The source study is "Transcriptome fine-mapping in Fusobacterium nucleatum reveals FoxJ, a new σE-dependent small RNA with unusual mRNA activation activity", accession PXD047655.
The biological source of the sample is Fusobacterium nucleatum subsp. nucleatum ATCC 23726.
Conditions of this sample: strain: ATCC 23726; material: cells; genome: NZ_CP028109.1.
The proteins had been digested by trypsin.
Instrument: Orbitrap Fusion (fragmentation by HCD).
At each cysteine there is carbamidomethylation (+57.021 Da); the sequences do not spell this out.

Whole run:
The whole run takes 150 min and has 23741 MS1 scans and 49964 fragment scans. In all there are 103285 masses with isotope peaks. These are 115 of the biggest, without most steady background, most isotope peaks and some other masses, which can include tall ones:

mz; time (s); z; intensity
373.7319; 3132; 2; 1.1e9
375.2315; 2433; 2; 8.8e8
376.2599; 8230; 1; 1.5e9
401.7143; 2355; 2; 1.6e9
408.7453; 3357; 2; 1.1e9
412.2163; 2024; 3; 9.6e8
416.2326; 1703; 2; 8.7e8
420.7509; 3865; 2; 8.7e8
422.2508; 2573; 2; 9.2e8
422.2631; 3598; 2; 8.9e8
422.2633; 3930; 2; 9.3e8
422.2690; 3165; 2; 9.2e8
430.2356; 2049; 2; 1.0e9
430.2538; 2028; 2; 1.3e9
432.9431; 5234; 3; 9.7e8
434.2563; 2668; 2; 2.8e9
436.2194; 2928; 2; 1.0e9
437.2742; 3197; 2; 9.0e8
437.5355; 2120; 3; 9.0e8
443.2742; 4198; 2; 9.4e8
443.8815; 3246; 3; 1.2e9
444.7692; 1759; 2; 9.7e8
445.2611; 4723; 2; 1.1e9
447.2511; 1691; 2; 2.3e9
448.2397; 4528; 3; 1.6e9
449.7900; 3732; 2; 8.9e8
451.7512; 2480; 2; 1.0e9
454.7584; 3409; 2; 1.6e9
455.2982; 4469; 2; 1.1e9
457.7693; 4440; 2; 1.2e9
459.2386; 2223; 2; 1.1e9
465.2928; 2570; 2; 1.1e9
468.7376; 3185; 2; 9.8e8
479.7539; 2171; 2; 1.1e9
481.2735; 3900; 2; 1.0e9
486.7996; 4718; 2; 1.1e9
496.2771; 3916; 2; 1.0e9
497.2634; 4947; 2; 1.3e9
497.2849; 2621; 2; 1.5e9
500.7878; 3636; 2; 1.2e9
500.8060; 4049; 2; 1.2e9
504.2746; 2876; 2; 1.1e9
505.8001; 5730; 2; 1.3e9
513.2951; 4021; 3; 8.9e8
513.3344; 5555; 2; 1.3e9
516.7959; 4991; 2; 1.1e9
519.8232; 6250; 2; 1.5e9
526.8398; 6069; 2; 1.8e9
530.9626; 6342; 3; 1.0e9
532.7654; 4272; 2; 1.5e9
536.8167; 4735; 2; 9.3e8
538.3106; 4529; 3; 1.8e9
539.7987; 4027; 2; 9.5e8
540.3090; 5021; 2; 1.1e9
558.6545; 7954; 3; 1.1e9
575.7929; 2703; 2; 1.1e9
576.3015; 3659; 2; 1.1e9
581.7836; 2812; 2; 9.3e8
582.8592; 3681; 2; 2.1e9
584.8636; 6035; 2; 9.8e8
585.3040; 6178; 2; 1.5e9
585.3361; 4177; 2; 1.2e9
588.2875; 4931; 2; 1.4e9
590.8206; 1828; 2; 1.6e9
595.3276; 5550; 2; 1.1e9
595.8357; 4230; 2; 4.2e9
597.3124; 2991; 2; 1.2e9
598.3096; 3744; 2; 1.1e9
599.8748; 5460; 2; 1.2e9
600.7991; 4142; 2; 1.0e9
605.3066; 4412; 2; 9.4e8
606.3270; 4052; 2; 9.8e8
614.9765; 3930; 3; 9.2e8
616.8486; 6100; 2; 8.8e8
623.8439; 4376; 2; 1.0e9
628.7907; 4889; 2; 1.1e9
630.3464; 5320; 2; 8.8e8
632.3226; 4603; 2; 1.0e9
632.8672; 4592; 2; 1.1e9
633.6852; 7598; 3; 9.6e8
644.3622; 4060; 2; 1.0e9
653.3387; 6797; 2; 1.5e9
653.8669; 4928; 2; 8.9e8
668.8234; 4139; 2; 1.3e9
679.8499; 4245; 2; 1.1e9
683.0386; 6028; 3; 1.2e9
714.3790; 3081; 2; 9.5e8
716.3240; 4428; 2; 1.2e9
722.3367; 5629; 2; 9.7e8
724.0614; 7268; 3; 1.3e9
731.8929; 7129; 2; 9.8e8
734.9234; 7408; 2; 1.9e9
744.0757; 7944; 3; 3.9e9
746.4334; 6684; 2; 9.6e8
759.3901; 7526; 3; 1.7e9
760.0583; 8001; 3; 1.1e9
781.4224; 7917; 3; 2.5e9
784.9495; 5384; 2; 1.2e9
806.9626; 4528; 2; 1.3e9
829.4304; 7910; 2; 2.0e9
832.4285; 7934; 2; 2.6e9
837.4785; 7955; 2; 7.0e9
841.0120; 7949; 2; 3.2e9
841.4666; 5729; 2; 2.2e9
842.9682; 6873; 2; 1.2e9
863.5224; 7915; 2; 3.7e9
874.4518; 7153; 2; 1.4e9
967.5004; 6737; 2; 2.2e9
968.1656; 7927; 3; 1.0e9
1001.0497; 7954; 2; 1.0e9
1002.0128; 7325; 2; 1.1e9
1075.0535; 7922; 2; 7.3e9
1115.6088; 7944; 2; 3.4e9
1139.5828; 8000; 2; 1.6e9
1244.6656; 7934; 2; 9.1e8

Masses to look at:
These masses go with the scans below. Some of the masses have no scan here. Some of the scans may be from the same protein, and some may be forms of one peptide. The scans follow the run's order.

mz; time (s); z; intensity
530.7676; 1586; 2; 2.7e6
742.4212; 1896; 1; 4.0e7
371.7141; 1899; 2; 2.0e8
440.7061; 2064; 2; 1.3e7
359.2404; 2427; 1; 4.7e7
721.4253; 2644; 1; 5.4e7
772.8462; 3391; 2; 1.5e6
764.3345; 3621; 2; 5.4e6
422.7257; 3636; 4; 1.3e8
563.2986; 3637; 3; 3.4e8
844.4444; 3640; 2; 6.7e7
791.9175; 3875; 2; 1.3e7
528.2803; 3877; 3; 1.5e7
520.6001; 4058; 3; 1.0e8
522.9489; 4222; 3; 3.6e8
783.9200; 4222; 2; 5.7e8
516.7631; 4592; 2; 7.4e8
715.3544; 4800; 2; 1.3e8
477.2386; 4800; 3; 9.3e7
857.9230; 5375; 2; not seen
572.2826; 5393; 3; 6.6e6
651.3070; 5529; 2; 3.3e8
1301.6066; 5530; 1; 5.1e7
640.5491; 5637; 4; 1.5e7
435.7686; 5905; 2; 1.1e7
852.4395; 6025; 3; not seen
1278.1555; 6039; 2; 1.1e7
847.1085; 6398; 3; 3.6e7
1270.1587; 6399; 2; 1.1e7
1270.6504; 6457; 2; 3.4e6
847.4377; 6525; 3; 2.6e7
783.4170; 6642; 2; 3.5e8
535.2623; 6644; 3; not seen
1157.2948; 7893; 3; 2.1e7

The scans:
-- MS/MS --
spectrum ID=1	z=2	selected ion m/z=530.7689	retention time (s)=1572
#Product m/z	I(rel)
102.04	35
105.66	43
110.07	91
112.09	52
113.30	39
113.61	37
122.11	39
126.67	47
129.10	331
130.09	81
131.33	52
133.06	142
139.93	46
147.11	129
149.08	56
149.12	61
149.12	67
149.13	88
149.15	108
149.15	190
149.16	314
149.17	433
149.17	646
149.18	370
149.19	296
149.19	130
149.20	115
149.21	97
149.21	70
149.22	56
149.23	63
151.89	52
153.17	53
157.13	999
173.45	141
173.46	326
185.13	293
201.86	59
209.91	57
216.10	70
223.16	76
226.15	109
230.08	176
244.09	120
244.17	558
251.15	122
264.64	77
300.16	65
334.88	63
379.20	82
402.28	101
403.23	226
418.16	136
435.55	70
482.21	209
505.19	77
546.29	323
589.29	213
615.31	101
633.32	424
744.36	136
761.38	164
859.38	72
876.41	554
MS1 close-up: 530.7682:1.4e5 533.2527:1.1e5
What it could be:
* ALDQSGGSTPK	99%
Peak labels: 129.10 (y1-H2O) | 130.09 (y1-NH3) | 147.11 (y1) | 157.13 (a2) | 185.13 (b2) | 226.15 (y2-H2O) | 244.17 (y2) | 264.64 (y6-H2O++) | 300.16 (b3) | 546.29 (y6) | 615.31 (y7-H2O) | 633.32 (y7) | 744.36 (y8-NH3) | 761.38 (y8) | 859.38 (y9-NH3) | 876.41 (y9)

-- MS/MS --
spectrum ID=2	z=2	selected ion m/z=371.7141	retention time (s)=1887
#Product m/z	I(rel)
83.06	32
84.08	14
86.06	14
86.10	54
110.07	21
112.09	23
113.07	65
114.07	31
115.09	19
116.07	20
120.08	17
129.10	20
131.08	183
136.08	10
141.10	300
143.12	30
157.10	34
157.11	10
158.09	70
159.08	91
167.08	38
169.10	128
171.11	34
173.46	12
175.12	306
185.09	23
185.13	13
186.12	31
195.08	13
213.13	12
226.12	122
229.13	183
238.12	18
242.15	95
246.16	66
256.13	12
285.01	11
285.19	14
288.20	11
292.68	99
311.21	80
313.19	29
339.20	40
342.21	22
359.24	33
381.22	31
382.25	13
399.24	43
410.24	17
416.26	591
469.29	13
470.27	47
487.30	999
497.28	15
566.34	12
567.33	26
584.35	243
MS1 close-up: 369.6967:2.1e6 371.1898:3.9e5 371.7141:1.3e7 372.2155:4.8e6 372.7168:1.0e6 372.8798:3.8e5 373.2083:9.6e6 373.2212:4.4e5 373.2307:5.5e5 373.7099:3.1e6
What it could be:
* ASPAGIAR	99%
Peak labels: 86.10 (immonium L/I) | 112.09 (immonium R-NH3) | 131.08 (a2) | 141.10 (int PA-CO) | 143.12 (int GI-CO) | 157.10 (int SP-CO) | 157.11 (y1-H2O) | 158.09 (y1-NH3) | 159.08 (b2) | 167.08 (int SP-H2O) | 169.10 (int PA) | 171.11 (int GI) | 175.12 (y1) | 185.09 (int SP) | 185.13 (int IA) | 226.12 (int PAG) | 229.13 (y2-NH3) | 238.12 (b3-H2O) | 242.15 (int AGI) | 246.16 (y2) | 256.13 (b3) | 292.68 (y6++) | 313.19 (int AGIA) | 339.20 (int PAGI) | 342.21 (y3-NH3) | 359.24 (y3) | 399.24 (y4-NH3) | 410.24 (int PAGIA) | 416.26 (y4) | 470.27 (y5-NH3) | 487.30 (y5) | 567.33 (y6-NH3) | 584.35 (y6)

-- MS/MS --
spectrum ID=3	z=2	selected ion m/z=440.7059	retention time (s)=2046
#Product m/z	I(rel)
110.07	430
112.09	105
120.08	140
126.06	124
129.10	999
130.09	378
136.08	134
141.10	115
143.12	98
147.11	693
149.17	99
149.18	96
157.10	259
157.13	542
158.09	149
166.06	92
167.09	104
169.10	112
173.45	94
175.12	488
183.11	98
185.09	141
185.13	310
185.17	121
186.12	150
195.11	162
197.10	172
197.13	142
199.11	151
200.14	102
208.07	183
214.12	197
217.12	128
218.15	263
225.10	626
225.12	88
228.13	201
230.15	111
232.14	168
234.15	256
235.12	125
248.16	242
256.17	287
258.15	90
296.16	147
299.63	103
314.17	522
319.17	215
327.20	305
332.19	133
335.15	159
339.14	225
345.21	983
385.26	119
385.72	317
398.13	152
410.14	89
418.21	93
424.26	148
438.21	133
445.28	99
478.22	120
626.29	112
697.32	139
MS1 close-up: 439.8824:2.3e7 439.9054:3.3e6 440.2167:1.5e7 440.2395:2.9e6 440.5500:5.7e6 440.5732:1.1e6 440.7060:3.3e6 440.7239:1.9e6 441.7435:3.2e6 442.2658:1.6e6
What it could be:
* SPAFN(deam)ESK	95%
Peak labels: 120.08 (immonium F) | 129.10 (y1-H2O) | 130.09 (y1-NH3) | 147.11 (y1) | 157.10 (a2) | 185.09 (b2) | 217.12 (y2-NH3) | 228.13 (a3) | 234.15 (y2) | 478.22 (y4)

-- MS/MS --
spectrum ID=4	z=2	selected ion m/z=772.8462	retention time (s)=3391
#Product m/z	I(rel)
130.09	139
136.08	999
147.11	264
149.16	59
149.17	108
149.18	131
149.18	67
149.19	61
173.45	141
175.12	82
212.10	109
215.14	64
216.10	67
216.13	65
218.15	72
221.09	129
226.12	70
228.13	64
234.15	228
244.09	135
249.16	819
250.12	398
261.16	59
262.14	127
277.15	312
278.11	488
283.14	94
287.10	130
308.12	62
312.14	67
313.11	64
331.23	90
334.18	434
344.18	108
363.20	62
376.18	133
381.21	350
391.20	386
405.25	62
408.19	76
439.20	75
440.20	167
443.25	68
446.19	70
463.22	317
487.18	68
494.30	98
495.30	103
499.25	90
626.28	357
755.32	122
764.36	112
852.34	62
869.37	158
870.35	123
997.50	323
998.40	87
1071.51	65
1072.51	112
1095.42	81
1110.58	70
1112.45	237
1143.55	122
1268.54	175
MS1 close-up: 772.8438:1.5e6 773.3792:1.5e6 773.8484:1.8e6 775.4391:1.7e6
What it could be:
* LYGVNENEYSNDK	99%
Peak labels: 130.09 (y1-NH3) | 136.08 (immonium Y) | 147.11 (y1) | 216.10 (int NE-CO) | 221.09 (int YG) | 244.09 (int NE) | 249.16 (a2) | 262.14 (y2) | 277.15 (b2) | 334.18 (b3) | 376.18 (y3) | 446.19 (y4-NH3) | 463.22 (y4) | 487.18 (int NENE) | 626.28 (y5) | 755.32 (y6) | 852.34 (y7-NH3) | 869.37 (y7) | 998.40 (y8) | 1095.42 (y9-NH3) | 1112.45 (y9) | 1268.54 (y11)

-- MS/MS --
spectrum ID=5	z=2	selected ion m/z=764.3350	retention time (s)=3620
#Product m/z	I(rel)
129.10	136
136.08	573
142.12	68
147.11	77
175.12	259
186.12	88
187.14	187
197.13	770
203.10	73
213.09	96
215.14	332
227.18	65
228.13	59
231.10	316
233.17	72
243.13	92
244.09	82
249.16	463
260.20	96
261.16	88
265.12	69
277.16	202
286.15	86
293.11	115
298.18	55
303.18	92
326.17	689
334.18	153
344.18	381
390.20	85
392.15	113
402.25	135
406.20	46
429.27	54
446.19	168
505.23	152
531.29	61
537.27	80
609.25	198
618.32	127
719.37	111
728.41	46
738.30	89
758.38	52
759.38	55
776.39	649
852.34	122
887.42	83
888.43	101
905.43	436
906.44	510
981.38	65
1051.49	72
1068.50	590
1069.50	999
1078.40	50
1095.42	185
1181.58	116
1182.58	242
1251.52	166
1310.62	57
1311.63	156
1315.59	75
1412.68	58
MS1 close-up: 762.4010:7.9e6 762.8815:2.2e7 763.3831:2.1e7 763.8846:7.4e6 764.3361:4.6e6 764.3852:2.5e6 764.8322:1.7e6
Against scan 4, the neutral mass is about 17.02 Da lighter. The peaks in common include that scan's b2, b3 and y1. Shifted by that mass: that scan's y4 to 446.19, y5 to 609.25, y6 to 738.30, y7 to 852.34, y8 to 981.38.
What it could be:
* LYGVNENEYSN(-nh3)DK	70%
* something unlisted	30%
Peak labels: 129.10 (y1-H2O) | 136.08 (immonium Y) | 147.11 (y1) | 249.16 (a2) | 277.16 (b2) | 334.18 (b3) | 446.19 (y4) | 609.25 (y5) | 738.30 (y6) | 852.34 (y7) | 981.38 (y8) | 1078.40 (y9-NH3) | 1095.42 (y9) | 1251.52 (y11)

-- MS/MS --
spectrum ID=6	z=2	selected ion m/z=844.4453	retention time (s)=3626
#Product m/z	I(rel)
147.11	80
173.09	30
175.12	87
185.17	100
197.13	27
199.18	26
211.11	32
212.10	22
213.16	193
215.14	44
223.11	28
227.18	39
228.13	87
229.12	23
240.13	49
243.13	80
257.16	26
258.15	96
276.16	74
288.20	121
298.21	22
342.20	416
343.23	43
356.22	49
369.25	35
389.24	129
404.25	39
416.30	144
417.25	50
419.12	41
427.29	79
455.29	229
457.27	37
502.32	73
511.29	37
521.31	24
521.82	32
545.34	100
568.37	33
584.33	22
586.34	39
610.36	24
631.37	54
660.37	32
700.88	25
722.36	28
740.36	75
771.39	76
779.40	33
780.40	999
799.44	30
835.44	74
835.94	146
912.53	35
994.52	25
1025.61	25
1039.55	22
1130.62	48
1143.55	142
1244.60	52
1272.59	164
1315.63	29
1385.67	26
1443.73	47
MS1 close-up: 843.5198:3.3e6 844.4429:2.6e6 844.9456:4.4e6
What it could be:
* VQCEEILRDEIRK	99%
Peak labels: 147.11 (y1) | 211.11 (b2-NH3) | 228.13 (b2) | 356.22 (int EIL) | 416.30 (y3) | 419.12 (int CEE) | 521.82 (y8++) | 545.34 (y4) | 586.34 (y9++) | 660.37 (y5) | 722.36 (y11-NH3++) | 771.39 (b12++) | 799.44 (y6-NH3) | 835.44 (precursor-H2O++) | 835.94 (precursor-NH3++) | 912.53 (y7-NH3) | 1025.61 (y8-NH3) | 1143.55 (b9) | 1244.60 (a10) | 1272.59 (b10) | 1385.67 (b11) | 1443.73 (y11-NH3)

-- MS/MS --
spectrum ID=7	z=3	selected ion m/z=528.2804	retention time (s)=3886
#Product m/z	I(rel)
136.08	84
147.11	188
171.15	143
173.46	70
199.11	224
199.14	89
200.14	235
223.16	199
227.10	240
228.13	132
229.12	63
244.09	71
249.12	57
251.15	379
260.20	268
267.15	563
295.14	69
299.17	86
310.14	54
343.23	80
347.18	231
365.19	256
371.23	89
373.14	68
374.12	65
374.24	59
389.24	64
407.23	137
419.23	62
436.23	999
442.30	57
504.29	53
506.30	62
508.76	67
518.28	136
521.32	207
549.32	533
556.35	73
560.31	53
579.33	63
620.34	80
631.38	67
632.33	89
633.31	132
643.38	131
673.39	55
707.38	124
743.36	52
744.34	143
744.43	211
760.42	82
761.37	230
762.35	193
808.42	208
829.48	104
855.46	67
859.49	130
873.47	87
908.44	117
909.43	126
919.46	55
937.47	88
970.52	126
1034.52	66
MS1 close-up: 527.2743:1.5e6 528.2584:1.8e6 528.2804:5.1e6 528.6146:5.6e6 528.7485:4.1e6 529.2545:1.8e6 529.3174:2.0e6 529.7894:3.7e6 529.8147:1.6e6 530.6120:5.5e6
What it could be:
* HLNALPETSNVM(ox)LK	99%
Peak labels: 147.11 (y1) | 199.11 (int PE-CO) | 223.16 (a2) | 227.10 (int PE) | 251.15 (b2) | 260.20 (y2) | 299.17 (int LNA) | 343.23 (y3-CH4SO) | 347.18 (b3-H2O) | 365.19 (b3) | 407.23 (y3) | 436.23 (b4) | 442.30 (y4-CH4SO) | 506.30 (y4) | 508.76 (y9-H2O++) | 521.32 (a5) | 549.32 (b5) | 556.35 (y5-CH4SO) | 620.34 (y5) | 643.38 (y6-CH4SO) | 707.38 (y6) | 744.43 (y7-CH4SO) | 808.42 (y7) | 873.47 (y8-CH4SO) | 919.46 (y8-H2O) | 937.47 (y8) | 970.52 (y9-CH4SO) | 1034.52 (y9)
Apparently also in the isolation window: NIGVIADGGIK (2+, m/z 528.81): 228.13 (b2) | 374.24 (y4) | 560.31 (y6) | 673.39 (y7) | 829.48 (y9)

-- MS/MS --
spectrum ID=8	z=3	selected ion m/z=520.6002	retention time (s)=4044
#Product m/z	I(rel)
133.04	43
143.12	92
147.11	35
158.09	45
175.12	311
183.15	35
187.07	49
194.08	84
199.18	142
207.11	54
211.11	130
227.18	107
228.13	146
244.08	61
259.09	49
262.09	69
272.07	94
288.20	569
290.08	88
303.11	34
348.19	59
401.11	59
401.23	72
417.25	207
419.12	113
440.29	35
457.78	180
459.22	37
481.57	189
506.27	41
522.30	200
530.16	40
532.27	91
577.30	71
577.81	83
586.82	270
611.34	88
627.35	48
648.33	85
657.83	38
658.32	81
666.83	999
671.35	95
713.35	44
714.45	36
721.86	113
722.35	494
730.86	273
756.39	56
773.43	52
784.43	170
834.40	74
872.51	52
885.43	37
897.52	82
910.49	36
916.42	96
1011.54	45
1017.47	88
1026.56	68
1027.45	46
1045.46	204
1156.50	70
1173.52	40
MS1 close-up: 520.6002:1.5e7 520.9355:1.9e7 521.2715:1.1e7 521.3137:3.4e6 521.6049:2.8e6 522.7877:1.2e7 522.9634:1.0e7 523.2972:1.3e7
Compared with scan 6, the neutral mass is about 128.10 Da lighter. The peaks in common include scan 6's b2. Shifted by that mass, divided by the ion's charge: that scan's y3 to 288.20 (y2 here), y4 to 417.25 (y3 here), y5 to 532.27 (y4 here), y8++ to 457.78 (y7++ here), y9++ to 522.30 (y8++ here).
What it could be:
* VQCEEILRDEIR	99%
Peak labels: 133.04 (immonium C(cam)) | 158.09 (y1-NH3) | 175.12 (y1) | 211.11 (b2-NH3) | 228.13 (b2) | 259.09 (int EE) | 262.09 (int CE-CO) | 272.07 (int CE-H2O) | 288.20 (y2) | 290.08 (int CE) | 401.11 (int CEE-H2O) | 401.23 (y6++) | 417.25 (y3) | 419.12 (int CEE) | 457.78 (y7++) | 522.30 (y8++) | 532.27 (y4) | 577.81 (y9-H2O++) | 586.82 (y9++) | 657.83 (y10-H2O++) | 658.32 (y10-NH3++) | 666.83 (y10++) | 671.35 (y5-NH3) | 721.86 (y11-H2O++) | 722.35 (y11-NH3++) | 730.86 (y11++) | 784.43 (y6-NH3) | 897.52 (y7-NH3) | 1026.56 (y8-NH3)
Apparently also in the isolation window: IIVNMGVGEATQNSK (3+, m/z 520.94): 147.11 (y1) | 227.18 (b2) | 348.19 (y3) | 440.29 (b4) | 577.30 (y5) | 648.33 (y6) | 834.40 (y8)

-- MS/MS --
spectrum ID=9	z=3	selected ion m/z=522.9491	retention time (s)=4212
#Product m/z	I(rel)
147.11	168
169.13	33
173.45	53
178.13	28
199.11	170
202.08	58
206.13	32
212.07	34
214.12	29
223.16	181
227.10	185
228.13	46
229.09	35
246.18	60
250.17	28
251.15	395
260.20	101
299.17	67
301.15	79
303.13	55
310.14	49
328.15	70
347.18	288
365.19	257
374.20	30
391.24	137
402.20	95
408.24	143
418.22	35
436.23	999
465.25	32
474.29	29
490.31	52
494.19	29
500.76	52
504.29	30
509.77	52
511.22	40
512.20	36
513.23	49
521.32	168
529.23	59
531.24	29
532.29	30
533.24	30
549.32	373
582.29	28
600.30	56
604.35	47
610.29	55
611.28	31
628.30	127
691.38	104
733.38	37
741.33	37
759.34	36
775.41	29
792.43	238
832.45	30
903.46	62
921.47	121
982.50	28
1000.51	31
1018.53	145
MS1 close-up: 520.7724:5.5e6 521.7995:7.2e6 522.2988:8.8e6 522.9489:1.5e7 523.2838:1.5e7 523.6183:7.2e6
Relative to scan 7, this peptide measures about 15.99 Da lighter. Shared peaks include that scan's b2, b3, b4, b5, y1 and y2. Shifted by that mass: scan 7's y3 to 391.24, y4 to 490.31, y5 to 604.35, y6 to 691.38, y7 to 792.43.
What it could be:
* HLNALPETSNVMLK	99%
Peak labels: 147.11 (y1) | 199.11 (int PE-CO) | 202.08 (int SN) | 214.12 (int NV) | 223.16 (a2) | 227.10 (int PE) | 228.13 (int LN) | 251.15 (b2) | 260.20 (y2) | 299.17 (int LNA) | 301.15 (int SNV) | 303.13 (int TSN) | 310.14 (int PET-H2O) | 328.15 (int PET) | 347.18 (b3-H2O) | 365.19 (b3) | 391.24 (y3) | 402.20 (int TSNV) | 408.24 (a4) | 418.22 (b4-H2O) | 436.23 (b4) | 490.31 (y4) | 500.76 (y9-H2O++) | 509.77 (y9++) | 521.32 (a5) | 529.23 (int PETSN) | 532.29 (b5-NH3) | 549.32 (b5) | 604.35 (y5) | 628.30 (int PETSNV) | 691.38 (y6) | 775.41 (b7) | 792.43 (y7) | 903.46 (y8-H2O) | 921.47 (y8) | 1000.51 (y9-H2O) | 1018.53 (y9)

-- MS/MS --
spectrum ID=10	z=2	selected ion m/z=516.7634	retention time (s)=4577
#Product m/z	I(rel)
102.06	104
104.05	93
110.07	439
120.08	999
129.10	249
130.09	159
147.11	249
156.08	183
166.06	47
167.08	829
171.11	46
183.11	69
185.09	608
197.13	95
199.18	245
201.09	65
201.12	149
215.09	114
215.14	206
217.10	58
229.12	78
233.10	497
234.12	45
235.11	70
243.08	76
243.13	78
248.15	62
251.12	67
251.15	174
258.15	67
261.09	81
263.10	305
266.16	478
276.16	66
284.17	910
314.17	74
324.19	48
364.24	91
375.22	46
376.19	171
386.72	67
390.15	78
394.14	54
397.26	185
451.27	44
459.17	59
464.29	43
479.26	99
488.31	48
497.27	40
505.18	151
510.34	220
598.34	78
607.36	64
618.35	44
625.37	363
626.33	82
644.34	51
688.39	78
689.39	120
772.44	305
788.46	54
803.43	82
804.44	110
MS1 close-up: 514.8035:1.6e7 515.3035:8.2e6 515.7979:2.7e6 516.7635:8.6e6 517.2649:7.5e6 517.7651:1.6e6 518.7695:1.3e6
What it could be:
* EMFDLIHK	99%
Peak labels: 102.06 (a1) | 104.05 (immonium M) | 110.07 (immonium H) | 120.08 (immonium F) | 129.10 (y1-H2O) | 130.09 (y1-NH3) | 147.11 (y1) | 201.12 (int DL-CO) | 229.12 (int DL) | 233.10 (a2) | 235.11 (int FD-CO) | 243.08 (b2-H2O) | 251.15 (int IH) | 261.09 (b2) | 263.10 (int FD) | 266.16 (y2-H2O) | 284.17 (y2) | 364.24 (int LIH) | 376.19 (int FDL) | 386.72 (y6++) | 390.15 (b3-H2O) | 394.14 (int MFD) | 397.26 (y3) | 479.26 (int DLIH) | 505.18 (b4-H2O) | 510.34 (y4) | 607.36 (y5-H2O) | 625.37 (y5) | 772.44 (y6)

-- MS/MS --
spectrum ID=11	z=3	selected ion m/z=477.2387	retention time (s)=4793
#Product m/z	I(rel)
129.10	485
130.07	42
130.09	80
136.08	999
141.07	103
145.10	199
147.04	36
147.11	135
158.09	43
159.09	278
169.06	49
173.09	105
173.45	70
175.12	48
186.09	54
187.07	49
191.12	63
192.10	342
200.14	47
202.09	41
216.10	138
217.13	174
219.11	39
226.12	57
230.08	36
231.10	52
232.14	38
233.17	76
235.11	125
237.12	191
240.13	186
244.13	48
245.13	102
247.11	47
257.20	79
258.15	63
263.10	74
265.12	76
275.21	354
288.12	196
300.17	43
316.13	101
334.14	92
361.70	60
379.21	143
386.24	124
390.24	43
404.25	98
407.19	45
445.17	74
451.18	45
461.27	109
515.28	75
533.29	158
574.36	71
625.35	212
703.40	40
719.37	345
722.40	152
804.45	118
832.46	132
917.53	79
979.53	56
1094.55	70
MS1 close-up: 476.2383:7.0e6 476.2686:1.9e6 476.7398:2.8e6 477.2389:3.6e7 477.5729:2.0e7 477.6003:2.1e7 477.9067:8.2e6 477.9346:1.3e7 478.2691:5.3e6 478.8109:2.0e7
What it could be:
* YTADFLWEEKK	99%
Peak labels: 129.10 (y1-H2O) | 130.09 (y1-NH3) | 136.08 (immonium Y) | 145.10 (int TA-CO) | 147.11 (y1) | 159.09 (immonium W) | 173.09 (int TA) | 187.07 (int AD) | 235.11 (int DF-CO) | 237.12 (a2) | 247.11 (b2-H2O) | 257.20 (y2-H2O) | 258.15 (y4-H2O++) | 263.10 (int DF) | 265.12 (b2) | 275.21 (y2) | 288.12 (int TAD) | 300.17 (int LW) | 316.13 (int WE) | 334.14 (int ADF) | 386.24 (y3-H2O) | 404.25 (y3) | 445.17 (int WEE) | 451.18 (b4) | 515.28 (y4-H2O) | 533.29 (y4) | 719.37 (y5) | 832.46 (y6) | 979.53 (y7) | 1094.55 (y8)

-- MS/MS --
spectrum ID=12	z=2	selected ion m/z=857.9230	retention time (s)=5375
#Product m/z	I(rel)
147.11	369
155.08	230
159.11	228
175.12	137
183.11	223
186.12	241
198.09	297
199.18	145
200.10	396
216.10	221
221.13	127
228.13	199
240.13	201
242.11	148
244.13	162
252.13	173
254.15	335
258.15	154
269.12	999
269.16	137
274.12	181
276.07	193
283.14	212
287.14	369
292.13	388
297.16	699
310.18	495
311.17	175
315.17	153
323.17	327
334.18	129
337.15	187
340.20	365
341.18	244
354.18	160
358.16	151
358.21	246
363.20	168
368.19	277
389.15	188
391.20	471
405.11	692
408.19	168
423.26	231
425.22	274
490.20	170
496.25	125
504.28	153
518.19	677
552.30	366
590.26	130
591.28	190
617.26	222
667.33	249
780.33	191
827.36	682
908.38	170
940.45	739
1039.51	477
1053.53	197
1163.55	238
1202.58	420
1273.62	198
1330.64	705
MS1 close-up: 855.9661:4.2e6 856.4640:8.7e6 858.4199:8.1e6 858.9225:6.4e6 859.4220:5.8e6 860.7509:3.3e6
What it could be:
* IDGKYTADFLWEEK	60%
* something unlisted	40%
Peak labels: 147.11 (y1) | 258.15 (a3) | 591.28 (y4)
Apparently also in the isolation window: AGASVGAYVICDEIYK (2+, m/z 858.42): 200.10 (b3) | 287.14 (b4) | 310.18 (y2) | 423.26 (y3) | 552.30 (y4) | 667.33 (y5) | 827.36 (y6) | 940.45 (y7) | 1039.51 (y8) | 1202.58 (y9) | 1273.62 (y10) | 1330.64 (y11)

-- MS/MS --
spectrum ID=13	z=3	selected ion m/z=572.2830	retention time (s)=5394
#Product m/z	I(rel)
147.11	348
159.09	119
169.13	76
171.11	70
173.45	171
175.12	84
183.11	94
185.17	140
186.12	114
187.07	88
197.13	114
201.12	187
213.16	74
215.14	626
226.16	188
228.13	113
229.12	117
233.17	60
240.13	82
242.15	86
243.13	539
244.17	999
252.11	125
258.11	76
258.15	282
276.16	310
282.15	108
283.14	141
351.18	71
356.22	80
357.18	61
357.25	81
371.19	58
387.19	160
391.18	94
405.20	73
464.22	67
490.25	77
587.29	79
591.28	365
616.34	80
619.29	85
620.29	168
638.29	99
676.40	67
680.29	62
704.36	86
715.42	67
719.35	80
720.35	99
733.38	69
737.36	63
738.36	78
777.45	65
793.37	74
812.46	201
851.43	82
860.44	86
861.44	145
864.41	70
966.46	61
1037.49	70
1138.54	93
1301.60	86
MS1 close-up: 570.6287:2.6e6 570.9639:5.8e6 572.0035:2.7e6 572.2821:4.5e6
What it could be:
* IDGKYTADFLWEEK	99%
Peak labels: 147.11 (y1) | 159.09 (immonium W) | 201.12 (a2) | 229.12 (b2) | 258.15 (a3) | 276.16 (y2) | 387.19 (y3-H2O) | 405.20 (y3) | 464.22 (int DGKY) | 591.28 (y4) | 704.36 (y5) | 720.35 (b12++) | 851.43 (y6) | 864.41 (b8) | 966.46 (y7) | 1037.49 (y8) | 1138.54 (y9) | 1301.60 (y10)

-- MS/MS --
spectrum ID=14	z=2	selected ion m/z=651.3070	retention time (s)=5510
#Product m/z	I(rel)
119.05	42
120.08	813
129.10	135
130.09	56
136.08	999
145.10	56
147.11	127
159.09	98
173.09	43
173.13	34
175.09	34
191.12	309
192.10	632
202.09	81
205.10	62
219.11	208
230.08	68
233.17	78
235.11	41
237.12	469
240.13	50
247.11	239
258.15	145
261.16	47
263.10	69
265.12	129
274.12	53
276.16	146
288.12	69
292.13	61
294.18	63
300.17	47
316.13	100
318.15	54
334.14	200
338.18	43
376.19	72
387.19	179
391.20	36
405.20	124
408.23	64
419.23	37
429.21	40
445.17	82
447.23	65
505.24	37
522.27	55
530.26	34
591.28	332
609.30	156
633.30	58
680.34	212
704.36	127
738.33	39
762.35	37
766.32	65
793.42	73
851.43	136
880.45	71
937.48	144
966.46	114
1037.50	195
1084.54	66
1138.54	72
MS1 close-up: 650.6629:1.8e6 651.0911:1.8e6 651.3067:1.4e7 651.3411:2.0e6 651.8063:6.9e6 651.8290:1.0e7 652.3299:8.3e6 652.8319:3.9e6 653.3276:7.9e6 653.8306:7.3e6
Against scan 11, the neutral mass is about 128.09 Da lighter. Shared peaks include that scan's b2 and y1. Shifted by that mass: that scan's y3 to 276.16 (y2 here), y4 to 405.20 (y3 here), y5 to 591.28 (y4 here), y6 to 704.36 (y5 here), y7 to 851.43 (y6 here).
What it could be:
* YTADFLWEEK	99%
Peak labels: 120.08 (immonium F) | 129.10 (y1-H2O) | 130.09 (y1-NH3) | 136.08 (immonium Y) | 145.10 (int TA-CO) | 147.11 (y1) | 159.09 (immonium W) | 173.09 (int TA) | 233.17 (int FL-CO) | 235.11 (int DF-CO) | 237.12 (a2) | 247.11 (b2-H2O) | 258.15 (y2-H2O) | 261.16 (int FL) | 263.10 (int DF) | 265.12 (b2) | 276.16 (y2) | 288.12 (int TAD) | 300.17 (int LW) | 316.13 (int WE) | 318.15 (b3-H2O) | 334.14 (int ADF) | 376.19 (int DFL) | 387.19 (y3-H2O) | 405.20 (y3) | 429.21 (int LWE) | 445.17 (int WEE) | 447.23 (int ADFL) | 591.28 (y4) | 704.36 (y5) | 851.43 (y6) | 966.46 (y7) | 1037.50 (y8) | 1138.54 (y9)
Apparently also in the isolation window: FAFGSLASNNFK (2+, m/z 651.83): 219.11 (b2) | 294.18 (y2) | 408.23 (y3) | 522.27 (y4) | 609.30 (y5) | 680.34 (y6) | 793.42 (y7) | 880.45 (y8) | 937.48 (y9) | 1084.54 (y10)

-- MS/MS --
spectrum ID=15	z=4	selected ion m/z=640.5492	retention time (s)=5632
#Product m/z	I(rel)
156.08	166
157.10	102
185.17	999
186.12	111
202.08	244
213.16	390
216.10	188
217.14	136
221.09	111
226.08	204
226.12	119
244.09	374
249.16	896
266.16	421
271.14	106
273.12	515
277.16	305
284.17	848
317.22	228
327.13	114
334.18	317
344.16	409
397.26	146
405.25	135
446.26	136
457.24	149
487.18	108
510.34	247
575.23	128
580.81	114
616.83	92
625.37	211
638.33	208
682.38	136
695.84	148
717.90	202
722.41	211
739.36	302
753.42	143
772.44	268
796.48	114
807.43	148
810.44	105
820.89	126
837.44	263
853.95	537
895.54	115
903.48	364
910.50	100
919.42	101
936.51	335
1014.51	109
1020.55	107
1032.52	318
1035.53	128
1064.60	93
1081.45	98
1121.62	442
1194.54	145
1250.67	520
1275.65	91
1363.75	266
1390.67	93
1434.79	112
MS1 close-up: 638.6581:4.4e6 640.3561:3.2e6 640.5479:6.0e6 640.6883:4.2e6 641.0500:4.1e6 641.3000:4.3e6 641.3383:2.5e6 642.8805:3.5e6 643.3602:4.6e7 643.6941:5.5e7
Against scan 4, the neutral mass is about 1014.49 Da heavier. Recurring here: scan 4's b2 and b3. Moved by the same mass: that scan's y3 to 1390.67 (y11 here).
What it could be:
* LYGVNENEYSN(deam)DKEMFDLIHK	99%
Peak labels: 249.16 (a2) | 266.16 (y2-H2O) | 271.14 (int GVN) | 277.16 (b2) | 284.17 (y2) | 334.18 (b3) | 397.26 (y3) | 487.18 (int NENE) | 510.34 (y4) | 580.81 (y9++) | 625.37 (y5) | 638.33 (y10++) | 695.84 (y11++) | 739.36 (y12++) | 772.44 (y6) | 820.89 (y13++) | 903.48 (y7) | 919.42 (b8) | 1014.51 (y8-H2O) | 1032.52 (y8) | 1275.65 (y10) | 1390.67 (y11)

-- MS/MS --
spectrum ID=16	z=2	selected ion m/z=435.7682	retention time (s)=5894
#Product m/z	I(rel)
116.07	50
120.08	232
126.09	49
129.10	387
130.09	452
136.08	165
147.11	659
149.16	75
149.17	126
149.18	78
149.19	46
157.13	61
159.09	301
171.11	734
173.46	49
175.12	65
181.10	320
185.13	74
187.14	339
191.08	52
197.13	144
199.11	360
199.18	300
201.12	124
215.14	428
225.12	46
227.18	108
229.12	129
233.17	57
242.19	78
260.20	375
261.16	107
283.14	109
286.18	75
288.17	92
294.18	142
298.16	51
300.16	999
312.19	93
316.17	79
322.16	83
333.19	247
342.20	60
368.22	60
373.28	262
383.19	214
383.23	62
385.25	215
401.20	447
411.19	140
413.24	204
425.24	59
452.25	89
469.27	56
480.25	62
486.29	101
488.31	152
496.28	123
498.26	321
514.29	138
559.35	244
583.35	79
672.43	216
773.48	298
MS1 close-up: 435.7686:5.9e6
What it could be:
* PTLADLLK	99%
Peak labels: 129.10 (y1-H2O) | 130.09 (y1-NH3) | 147.11 (y1) | 171.11 (a2) | 181.10 (b2-H2O) | 199.11 (b2) | 242.19 (y2-H2O) | 260.20 (y2) | 286.18 (int TLA) | 294.18 (b3-H2O) | 300.16 (int LAD) | 312.19 (b3) | 342.20 (int DLL) | 373.28 (y3) | 383.23 (b4) | 401.20 (int TLAD) | 413.24 (int LADL) | 480.25 (b5-H2O) | 488.31 (y4) | 498.26 (b5) | 559.35 (y5) | 672.43 (y6) | 773.48 (y7)

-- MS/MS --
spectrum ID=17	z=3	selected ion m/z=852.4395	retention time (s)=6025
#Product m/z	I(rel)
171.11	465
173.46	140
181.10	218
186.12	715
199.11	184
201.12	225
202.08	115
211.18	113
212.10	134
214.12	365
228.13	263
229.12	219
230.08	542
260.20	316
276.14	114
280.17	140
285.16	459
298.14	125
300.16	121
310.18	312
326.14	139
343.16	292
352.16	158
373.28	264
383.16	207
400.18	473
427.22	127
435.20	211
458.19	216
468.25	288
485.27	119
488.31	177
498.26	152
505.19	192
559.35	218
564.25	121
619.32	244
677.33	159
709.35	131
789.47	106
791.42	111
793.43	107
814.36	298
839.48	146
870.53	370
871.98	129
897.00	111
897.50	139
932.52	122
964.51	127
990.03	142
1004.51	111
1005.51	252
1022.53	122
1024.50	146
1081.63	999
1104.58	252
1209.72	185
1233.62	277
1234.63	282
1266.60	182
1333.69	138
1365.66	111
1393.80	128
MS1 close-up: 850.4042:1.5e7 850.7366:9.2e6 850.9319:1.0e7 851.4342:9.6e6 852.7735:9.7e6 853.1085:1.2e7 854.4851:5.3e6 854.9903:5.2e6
Against scan 16, this peptide measures about 1684.77 Da heavier. Recurring here: that scan's y2, y3, y4 and y5.
What it could be:
* GLNDLDADGVQTM(ox)KPNPTLADLLK	99%
Peak labels: 171.11 (b2) | 260.20 (y2) | 285.16 (b3) | 300.16 (int LDA) | 343.16 (int LND) | 373.28 (y3) | 383.16 (b4-NH3) | 400.18 (b4) | 458.19 (int NDLD) | 488.31 (y4) | 498.26 (int PTLAD) | 559.35 (y5) | 793.43 (y14++) | 814.36 (b8) | 870.53 (y8) | 932.52 (y18-CH4SO++) | 964.51 (y18++) | 1081.63 (y10) | 1209.72 (y11) | 1393.80 (y13-CH4SO)
Apparently also in the isolation window: GNPTVEVDVILECGAK (2+, m/z 850.93): 435.20 (y4) | 564.25 (y5) | 677.33 (y6) | 1004.51 (y9)

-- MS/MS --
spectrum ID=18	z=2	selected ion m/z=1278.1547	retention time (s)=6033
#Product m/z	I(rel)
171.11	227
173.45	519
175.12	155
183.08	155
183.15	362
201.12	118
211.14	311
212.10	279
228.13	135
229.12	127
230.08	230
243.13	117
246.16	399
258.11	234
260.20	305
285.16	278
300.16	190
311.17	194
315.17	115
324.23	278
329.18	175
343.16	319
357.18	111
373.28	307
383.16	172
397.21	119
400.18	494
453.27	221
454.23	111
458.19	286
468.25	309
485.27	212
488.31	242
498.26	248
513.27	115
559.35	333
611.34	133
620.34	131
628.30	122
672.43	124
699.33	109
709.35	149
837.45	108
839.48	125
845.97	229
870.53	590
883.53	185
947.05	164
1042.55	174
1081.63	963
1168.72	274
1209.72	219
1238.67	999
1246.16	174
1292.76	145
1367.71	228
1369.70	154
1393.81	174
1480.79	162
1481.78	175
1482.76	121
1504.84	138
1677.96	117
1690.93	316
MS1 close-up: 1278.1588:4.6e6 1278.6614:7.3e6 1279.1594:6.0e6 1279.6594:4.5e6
Same neutral mass as scan 17, in a different charge state and at about the same time. Shared peaks include that scan's b4, y2, y3, y4, y5, y8, y10 and y11.
What it could be:
* GLNDLDADGVQTM(ox)KPNPTLADLLK	99%
Peak labels: 171.11 (b2) | 260.20 (y2) | 285.16 (b3) | 300.16 (int LDA) | 311.17 (int VQT-H2O) | 329.18 (int VQT) | 343.16 (int LND) | 373.28 (y3) | 383.16 (b4-NH3) | 400.18 (b4) | 458.19 (int NDLD) | 485.27 (a5) | 488.31 (y4) | 498.26 (int PTLAD) | 513.27 (b5) | 559.35 (y5) | 611.34 (int PTLADL) | 628.30 (b6) | 672.43 (y6) | 699.33 (b7) | 870.53 (y8) | 1081.63 (y10) | 1209.72 (y11) | 1246.16 (precursor-CH4SO++) | 1292.76 (y12-CH4SO) | 1393.81 (y13-CH4SO) | 1677.96 (y16-CH4SO)

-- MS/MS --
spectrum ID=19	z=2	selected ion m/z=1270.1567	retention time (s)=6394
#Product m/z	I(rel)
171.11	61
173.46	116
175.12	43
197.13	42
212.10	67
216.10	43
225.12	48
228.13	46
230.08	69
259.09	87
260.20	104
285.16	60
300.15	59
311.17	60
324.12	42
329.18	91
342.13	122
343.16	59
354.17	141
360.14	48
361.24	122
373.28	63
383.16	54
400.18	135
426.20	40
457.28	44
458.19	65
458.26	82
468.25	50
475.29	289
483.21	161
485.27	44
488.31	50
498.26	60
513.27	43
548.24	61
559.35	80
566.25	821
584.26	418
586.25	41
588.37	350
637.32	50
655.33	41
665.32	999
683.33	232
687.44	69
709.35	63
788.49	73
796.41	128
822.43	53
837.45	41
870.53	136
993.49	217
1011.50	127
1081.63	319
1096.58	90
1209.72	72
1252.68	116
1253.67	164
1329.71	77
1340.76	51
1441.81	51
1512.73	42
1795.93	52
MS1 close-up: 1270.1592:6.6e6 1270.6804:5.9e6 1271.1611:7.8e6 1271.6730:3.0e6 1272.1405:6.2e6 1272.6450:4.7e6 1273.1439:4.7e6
Against scan 18, this peptide measures about 16.00 Da lighter. Recurring here: scan 18's b5, y2, y3, y4, y5, y8, y10 and y11.
What it could be:
* GLNDLDADGVQTMKPNPTLADLLK	99%
Peak labels: 171.11 (b2) | 260.20 (y2) | 285.16 (b3) | 373.28 (y3) | 383.16 (b4-NH3) | 400.18 (b4) | 485.27 (a5) | 488.31 (y4) | 513.27 (b5) | 559.35 (y5) | 870.53 (y8) | 1081.63 (y10) | 1209.72 (y11) | 1340.76 (y12) | 1441.81 (y13)

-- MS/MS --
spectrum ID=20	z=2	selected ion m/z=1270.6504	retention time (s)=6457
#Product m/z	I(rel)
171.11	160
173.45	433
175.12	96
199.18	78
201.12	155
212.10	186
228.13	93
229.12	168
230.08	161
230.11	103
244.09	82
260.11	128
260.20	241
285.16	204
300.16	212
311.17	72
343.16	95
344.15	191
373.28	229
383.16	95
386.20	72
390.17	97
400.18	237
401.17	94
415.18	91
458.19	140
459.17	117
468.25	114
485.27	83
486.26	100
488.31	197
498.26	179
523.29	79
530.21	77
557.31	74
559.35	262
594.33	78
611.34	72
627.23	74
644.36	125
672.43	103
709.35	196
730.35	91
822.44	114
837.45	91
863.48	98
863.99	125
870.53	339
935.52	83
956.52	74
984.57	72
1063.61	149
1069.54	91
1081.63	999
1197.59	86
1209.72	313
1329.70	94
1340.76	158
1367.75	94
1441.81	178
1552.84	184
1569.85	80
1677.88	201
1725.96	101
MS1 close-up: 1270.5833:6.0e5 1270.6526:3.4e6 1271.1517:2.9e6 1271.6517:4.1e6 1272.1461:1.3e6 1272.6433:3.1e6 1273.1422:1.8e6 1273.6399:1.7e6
What it could be:
* GLNDLDADGVQTMKPNPTLADLLK isolated at M+1	30%
* GLN(deam)DLDADGVQTMKPNPTLADLLK	25%
* something unlisted	45%
Peak labels (best match): 171.11 (b2) | 201.12 (int DL-CO) | 212.10 (int PN) | 228.13 (int LN) | 229.12 (int DL) | 230.08 (int ND) | 230.11 (int QT) | 244.09 (int ADG) | 260.20 (y2) | 285.16 (b3) | 300.16 (int LDA) | 343.16 (int LND) | 344.15 (int DLD) | 373.28 (y3) | 383.16 (b4-NH3) | 386.20 (int GVQT) | 400.18 (b4) | 415.18 (int DLDA) | 458.19 (int NDLD) | 488.31 (y4) | 498.26 (int PTLAD) | 523.29 (int PNPTL) | 559.35 (y5) | 594.33 (int PNPTLA) | 611.34 (int PTLADL) | 672.43 (y6) | 863.48 (y16++) | 863.99 (y16++ isotope) | 870.53 (y8) | 956.52 (y18++) | 984.57 (y9) | 1063.61 (y10-H2O) | 1081.63 (y10) | 1209.72 (y11) | 1340.76 (y12) | 1441.81 (y13) | 1552.84 (y14-NH3) | 1725.96 (y16)

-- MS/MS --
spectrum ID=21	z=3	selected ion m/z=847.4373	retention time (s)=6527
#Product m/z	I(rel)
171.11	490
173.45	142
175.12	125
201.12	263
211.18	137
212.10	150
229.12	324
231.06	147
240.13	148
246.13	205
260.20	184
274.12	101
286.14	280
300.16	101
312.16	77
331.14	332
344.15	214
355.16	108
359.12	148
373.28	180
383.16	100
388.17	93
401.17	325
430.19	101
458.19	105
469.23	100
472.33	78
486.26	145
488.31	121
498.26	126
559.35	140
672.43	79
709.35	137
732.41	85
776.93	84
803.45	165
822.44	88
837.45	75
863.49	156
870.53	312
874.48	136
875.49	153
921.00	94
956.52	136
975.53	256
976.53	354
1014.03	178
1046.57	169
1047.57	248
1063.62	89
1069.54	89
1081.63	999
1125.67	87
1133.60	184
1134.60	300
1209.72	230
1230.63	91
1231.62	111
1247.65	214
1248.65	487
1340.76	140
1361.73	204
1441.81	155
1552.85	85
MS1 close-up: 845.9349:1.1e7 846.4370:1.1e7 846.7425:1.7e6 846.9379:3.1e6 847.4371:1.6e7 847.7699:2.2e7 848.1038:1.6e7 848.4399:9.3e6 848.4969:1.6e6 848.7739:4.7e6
Against scan 19, this peptide measures about 0.99 Da heavier. The peaks in common include scan 19's y3, y4, y5, y8, y10, y11, y12 and y13. Shifted by that mass: scan 19's b3 to 286.14, b4 to 401.17.
What it could be:
* GLN(deam)DLDADGVQTMKPNPTLADLLK	99%
Peak labels: 171.11 (b2) | 260.20 (y2) | 286.14 (b3) | 300.16 (int LDA) | 344.15 (int LN(deam)D) | 359.12 (int DADG) | 373.28 (y3) | 383.16 (b4-H2O) | 401.17 (b4) | 488.31 (y4) | 498.26 (int PTLAD) | 559.35 (y5) | 672.43 (y6) | 776.93 (y14-NH3++) | 863.49 (y16++) | 870.53 (y8) | 921.00 (y17++) | 956.52 (y18++) | 1014.03 (y19++) | 1063.62 (y10-H2O) | 1081.63 (y10) | 1209.72 (y11) | 1340.76 (y12) | 1441.81 (y13) | 1552.85 (y14-NH3)

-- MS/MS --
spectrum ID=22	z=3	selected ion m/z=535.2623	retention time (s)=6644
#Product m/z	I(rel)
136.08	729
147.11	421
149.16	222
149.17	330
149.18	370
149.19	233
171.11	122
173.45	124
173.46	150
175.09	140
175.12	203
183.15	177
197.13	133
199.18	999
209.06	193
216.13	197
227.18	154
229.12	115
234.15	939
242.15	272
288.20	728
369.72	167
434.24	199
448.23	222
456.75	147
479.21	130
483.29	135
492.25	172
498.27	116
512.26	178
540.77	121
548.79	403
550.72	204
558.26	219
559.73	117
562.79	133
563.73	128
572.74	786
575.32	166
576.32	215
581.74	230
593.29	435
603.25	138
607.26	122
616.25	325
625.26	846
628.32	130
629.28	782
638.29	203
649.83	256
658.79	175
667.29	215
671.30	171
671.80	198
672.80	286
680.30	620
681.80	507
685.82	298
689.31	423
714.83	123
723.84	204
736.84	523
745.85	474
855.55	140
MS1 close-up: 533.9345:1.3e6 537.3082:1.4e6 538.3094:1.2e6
What it could be: no reliable match

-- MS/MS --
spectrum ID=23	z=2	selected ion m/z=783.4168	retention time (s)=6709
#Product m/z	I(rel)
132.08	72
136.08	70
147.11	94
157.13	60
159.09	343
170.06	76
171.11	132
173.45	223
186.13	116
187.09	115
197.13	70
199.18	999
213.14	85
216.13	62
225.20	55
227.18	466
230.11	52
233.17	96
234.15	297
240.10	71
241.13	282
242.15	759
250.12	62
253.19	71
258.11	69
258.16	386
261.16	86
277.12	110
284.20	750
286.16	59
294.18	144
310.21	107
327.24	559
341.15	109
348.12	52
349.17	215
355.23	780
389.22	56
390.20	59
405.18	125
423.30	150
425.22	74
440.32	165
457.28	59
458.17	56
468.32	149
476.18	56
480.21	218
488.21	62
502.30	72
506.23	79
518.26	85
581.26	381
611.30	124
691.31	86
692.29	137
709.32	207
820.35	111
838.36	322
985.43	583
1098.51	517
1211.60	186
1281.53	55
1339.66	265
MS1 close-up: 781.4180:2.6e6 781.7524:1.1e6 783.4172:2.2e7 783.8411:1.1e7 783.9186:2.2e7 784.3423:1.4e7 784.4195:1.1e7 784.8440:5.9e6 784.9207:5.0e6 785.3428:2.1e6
What it could be:
* ILGAILFEQTMDSK	99%
Peak labels: 147.11 (y1) | 171.11 (int LG) | 199.18 (a2) | 216.13 (y2-H2O) | 227.18 (b2) | 230.11 (int QT) | 233.17 (int LF-CO) | 234.15 (y2) | 240.10 (int EQ-H2O) | 242.15 (int LGA) | 258.11 (int EQ) | 261.16 (int LF) | 277.12 (int FE) | 284.20 (b3) | 327.24 (a4) | 348.12 (int TMD) | 349.17 (y3) | 355.23 (b4) | 390.20 (int LFE) | 405.18 (int FEQ) | 440.32 (a5) | 468.32 (b5) | 476.18 (int QTMD) | 480.21 (y4) | 506.23 (int FEQT) | 518.26 (int LFEQ) | 581.26 (y5) | 691.31 (y6-H2O) | 692.29 (y6-NH3) | 709.32 (y6) | 820.35 (y7-H2O) | 838.36 (y7) | 985.43 (y8) | 1098.51 (y9) | 1211.60 (y10) | 1339.66 (y12)

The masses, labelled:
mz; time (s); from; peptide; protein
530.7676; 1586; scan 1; ALDQSGGSTPK; fda
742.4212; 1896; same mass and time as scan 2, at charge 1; ASPAGIAR; fda
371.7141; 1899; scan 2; ASPAGIAR; fda
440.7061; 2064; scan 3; SPAFN(deam)ESK; fda
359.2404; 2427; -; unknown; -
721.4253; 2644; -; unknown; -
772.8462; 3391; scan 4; LYGVNENEYSNDK; fda
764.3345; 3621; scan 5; LYGVNENEYSN(-nh3)DK (uncertain); fda, if the peptide is right
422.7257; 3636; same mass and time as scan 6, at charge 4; VQCEEILRDEIRK; fda
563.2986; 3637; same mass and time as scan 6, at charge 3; VQCEEILRDEIRK; fda
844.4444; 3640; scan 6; VQCEEILRDEIRK; fda
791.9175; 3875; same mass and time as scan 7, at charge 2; HLNALPETSNVM(ox)LK; fda
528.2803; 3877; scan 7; HLNALPETSNVM(ox)LK; fda
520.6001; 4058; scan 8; VQCEEILRDEIR; fda
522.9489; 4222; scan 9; HLNALPETSNVMLK; fda
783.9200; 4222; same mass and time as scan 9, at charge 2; HLNALPETSNVMLK; fda
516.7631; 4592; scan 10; EMFDLIHK; fda
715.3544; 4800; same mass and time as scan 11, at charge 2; YTADFLWEEKK; fda
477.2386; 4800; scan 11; YTADFLWEEKK; fda
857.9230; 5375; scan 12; IDGKYTADFLWEEK (uncertain); fda, if the peptide is right
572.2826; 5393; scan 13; IDGKYTADFLWEEK; fda
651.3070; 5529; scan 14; YTADFLWEEK; fda
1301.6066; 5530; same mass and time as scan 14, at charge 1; YTADFLWEEK; fda
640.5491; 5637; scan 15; LYGVNENEYSN(deam)DKEMFDLIHK; fda
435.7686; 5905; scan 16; PTLADLLK; fda
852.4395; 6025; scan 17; GLNDLDADGVQTM(ox)KPNPTLADLLK; fda
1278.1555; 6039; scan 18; GLNDLDADGVQTM(ox)KPNPTLADLLK; fda
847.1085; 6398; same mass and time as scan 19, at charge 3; GLNDLDADGVQTMKPNPTLADLLK; fda
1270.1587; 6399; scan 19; GLNDLDADGVQTMKPNPTLADLLK; fda
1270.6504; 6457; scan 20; GLNDLDADGVQTMKPNPTLADLLK isolated at M+1 (only a guess); fda, if the peptide is right
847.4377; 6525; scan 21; GLN(deam)DLDADGVQTMKPNPTLADLLK; fda
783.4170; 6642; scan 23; ILGAILFEQTMDSK; fda
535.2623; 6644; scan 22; unknown; -
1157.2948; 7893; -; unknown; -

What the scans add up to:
- Scans 1, 2, 3, 4, 6, 7, 8, 9, 10, 11, 13, 14, 15, 16, 17, 18, 19, 21 and 23: 15 peptides of Fructose-bisphosphate aldolase class 1 (fda, Q8RGH3). These scans cover residues 17-27, 31-51, 59-95, 105-128, 147-154 and 187-213 of its 295 residues. Scans 5, 12 and 20 may belong here too.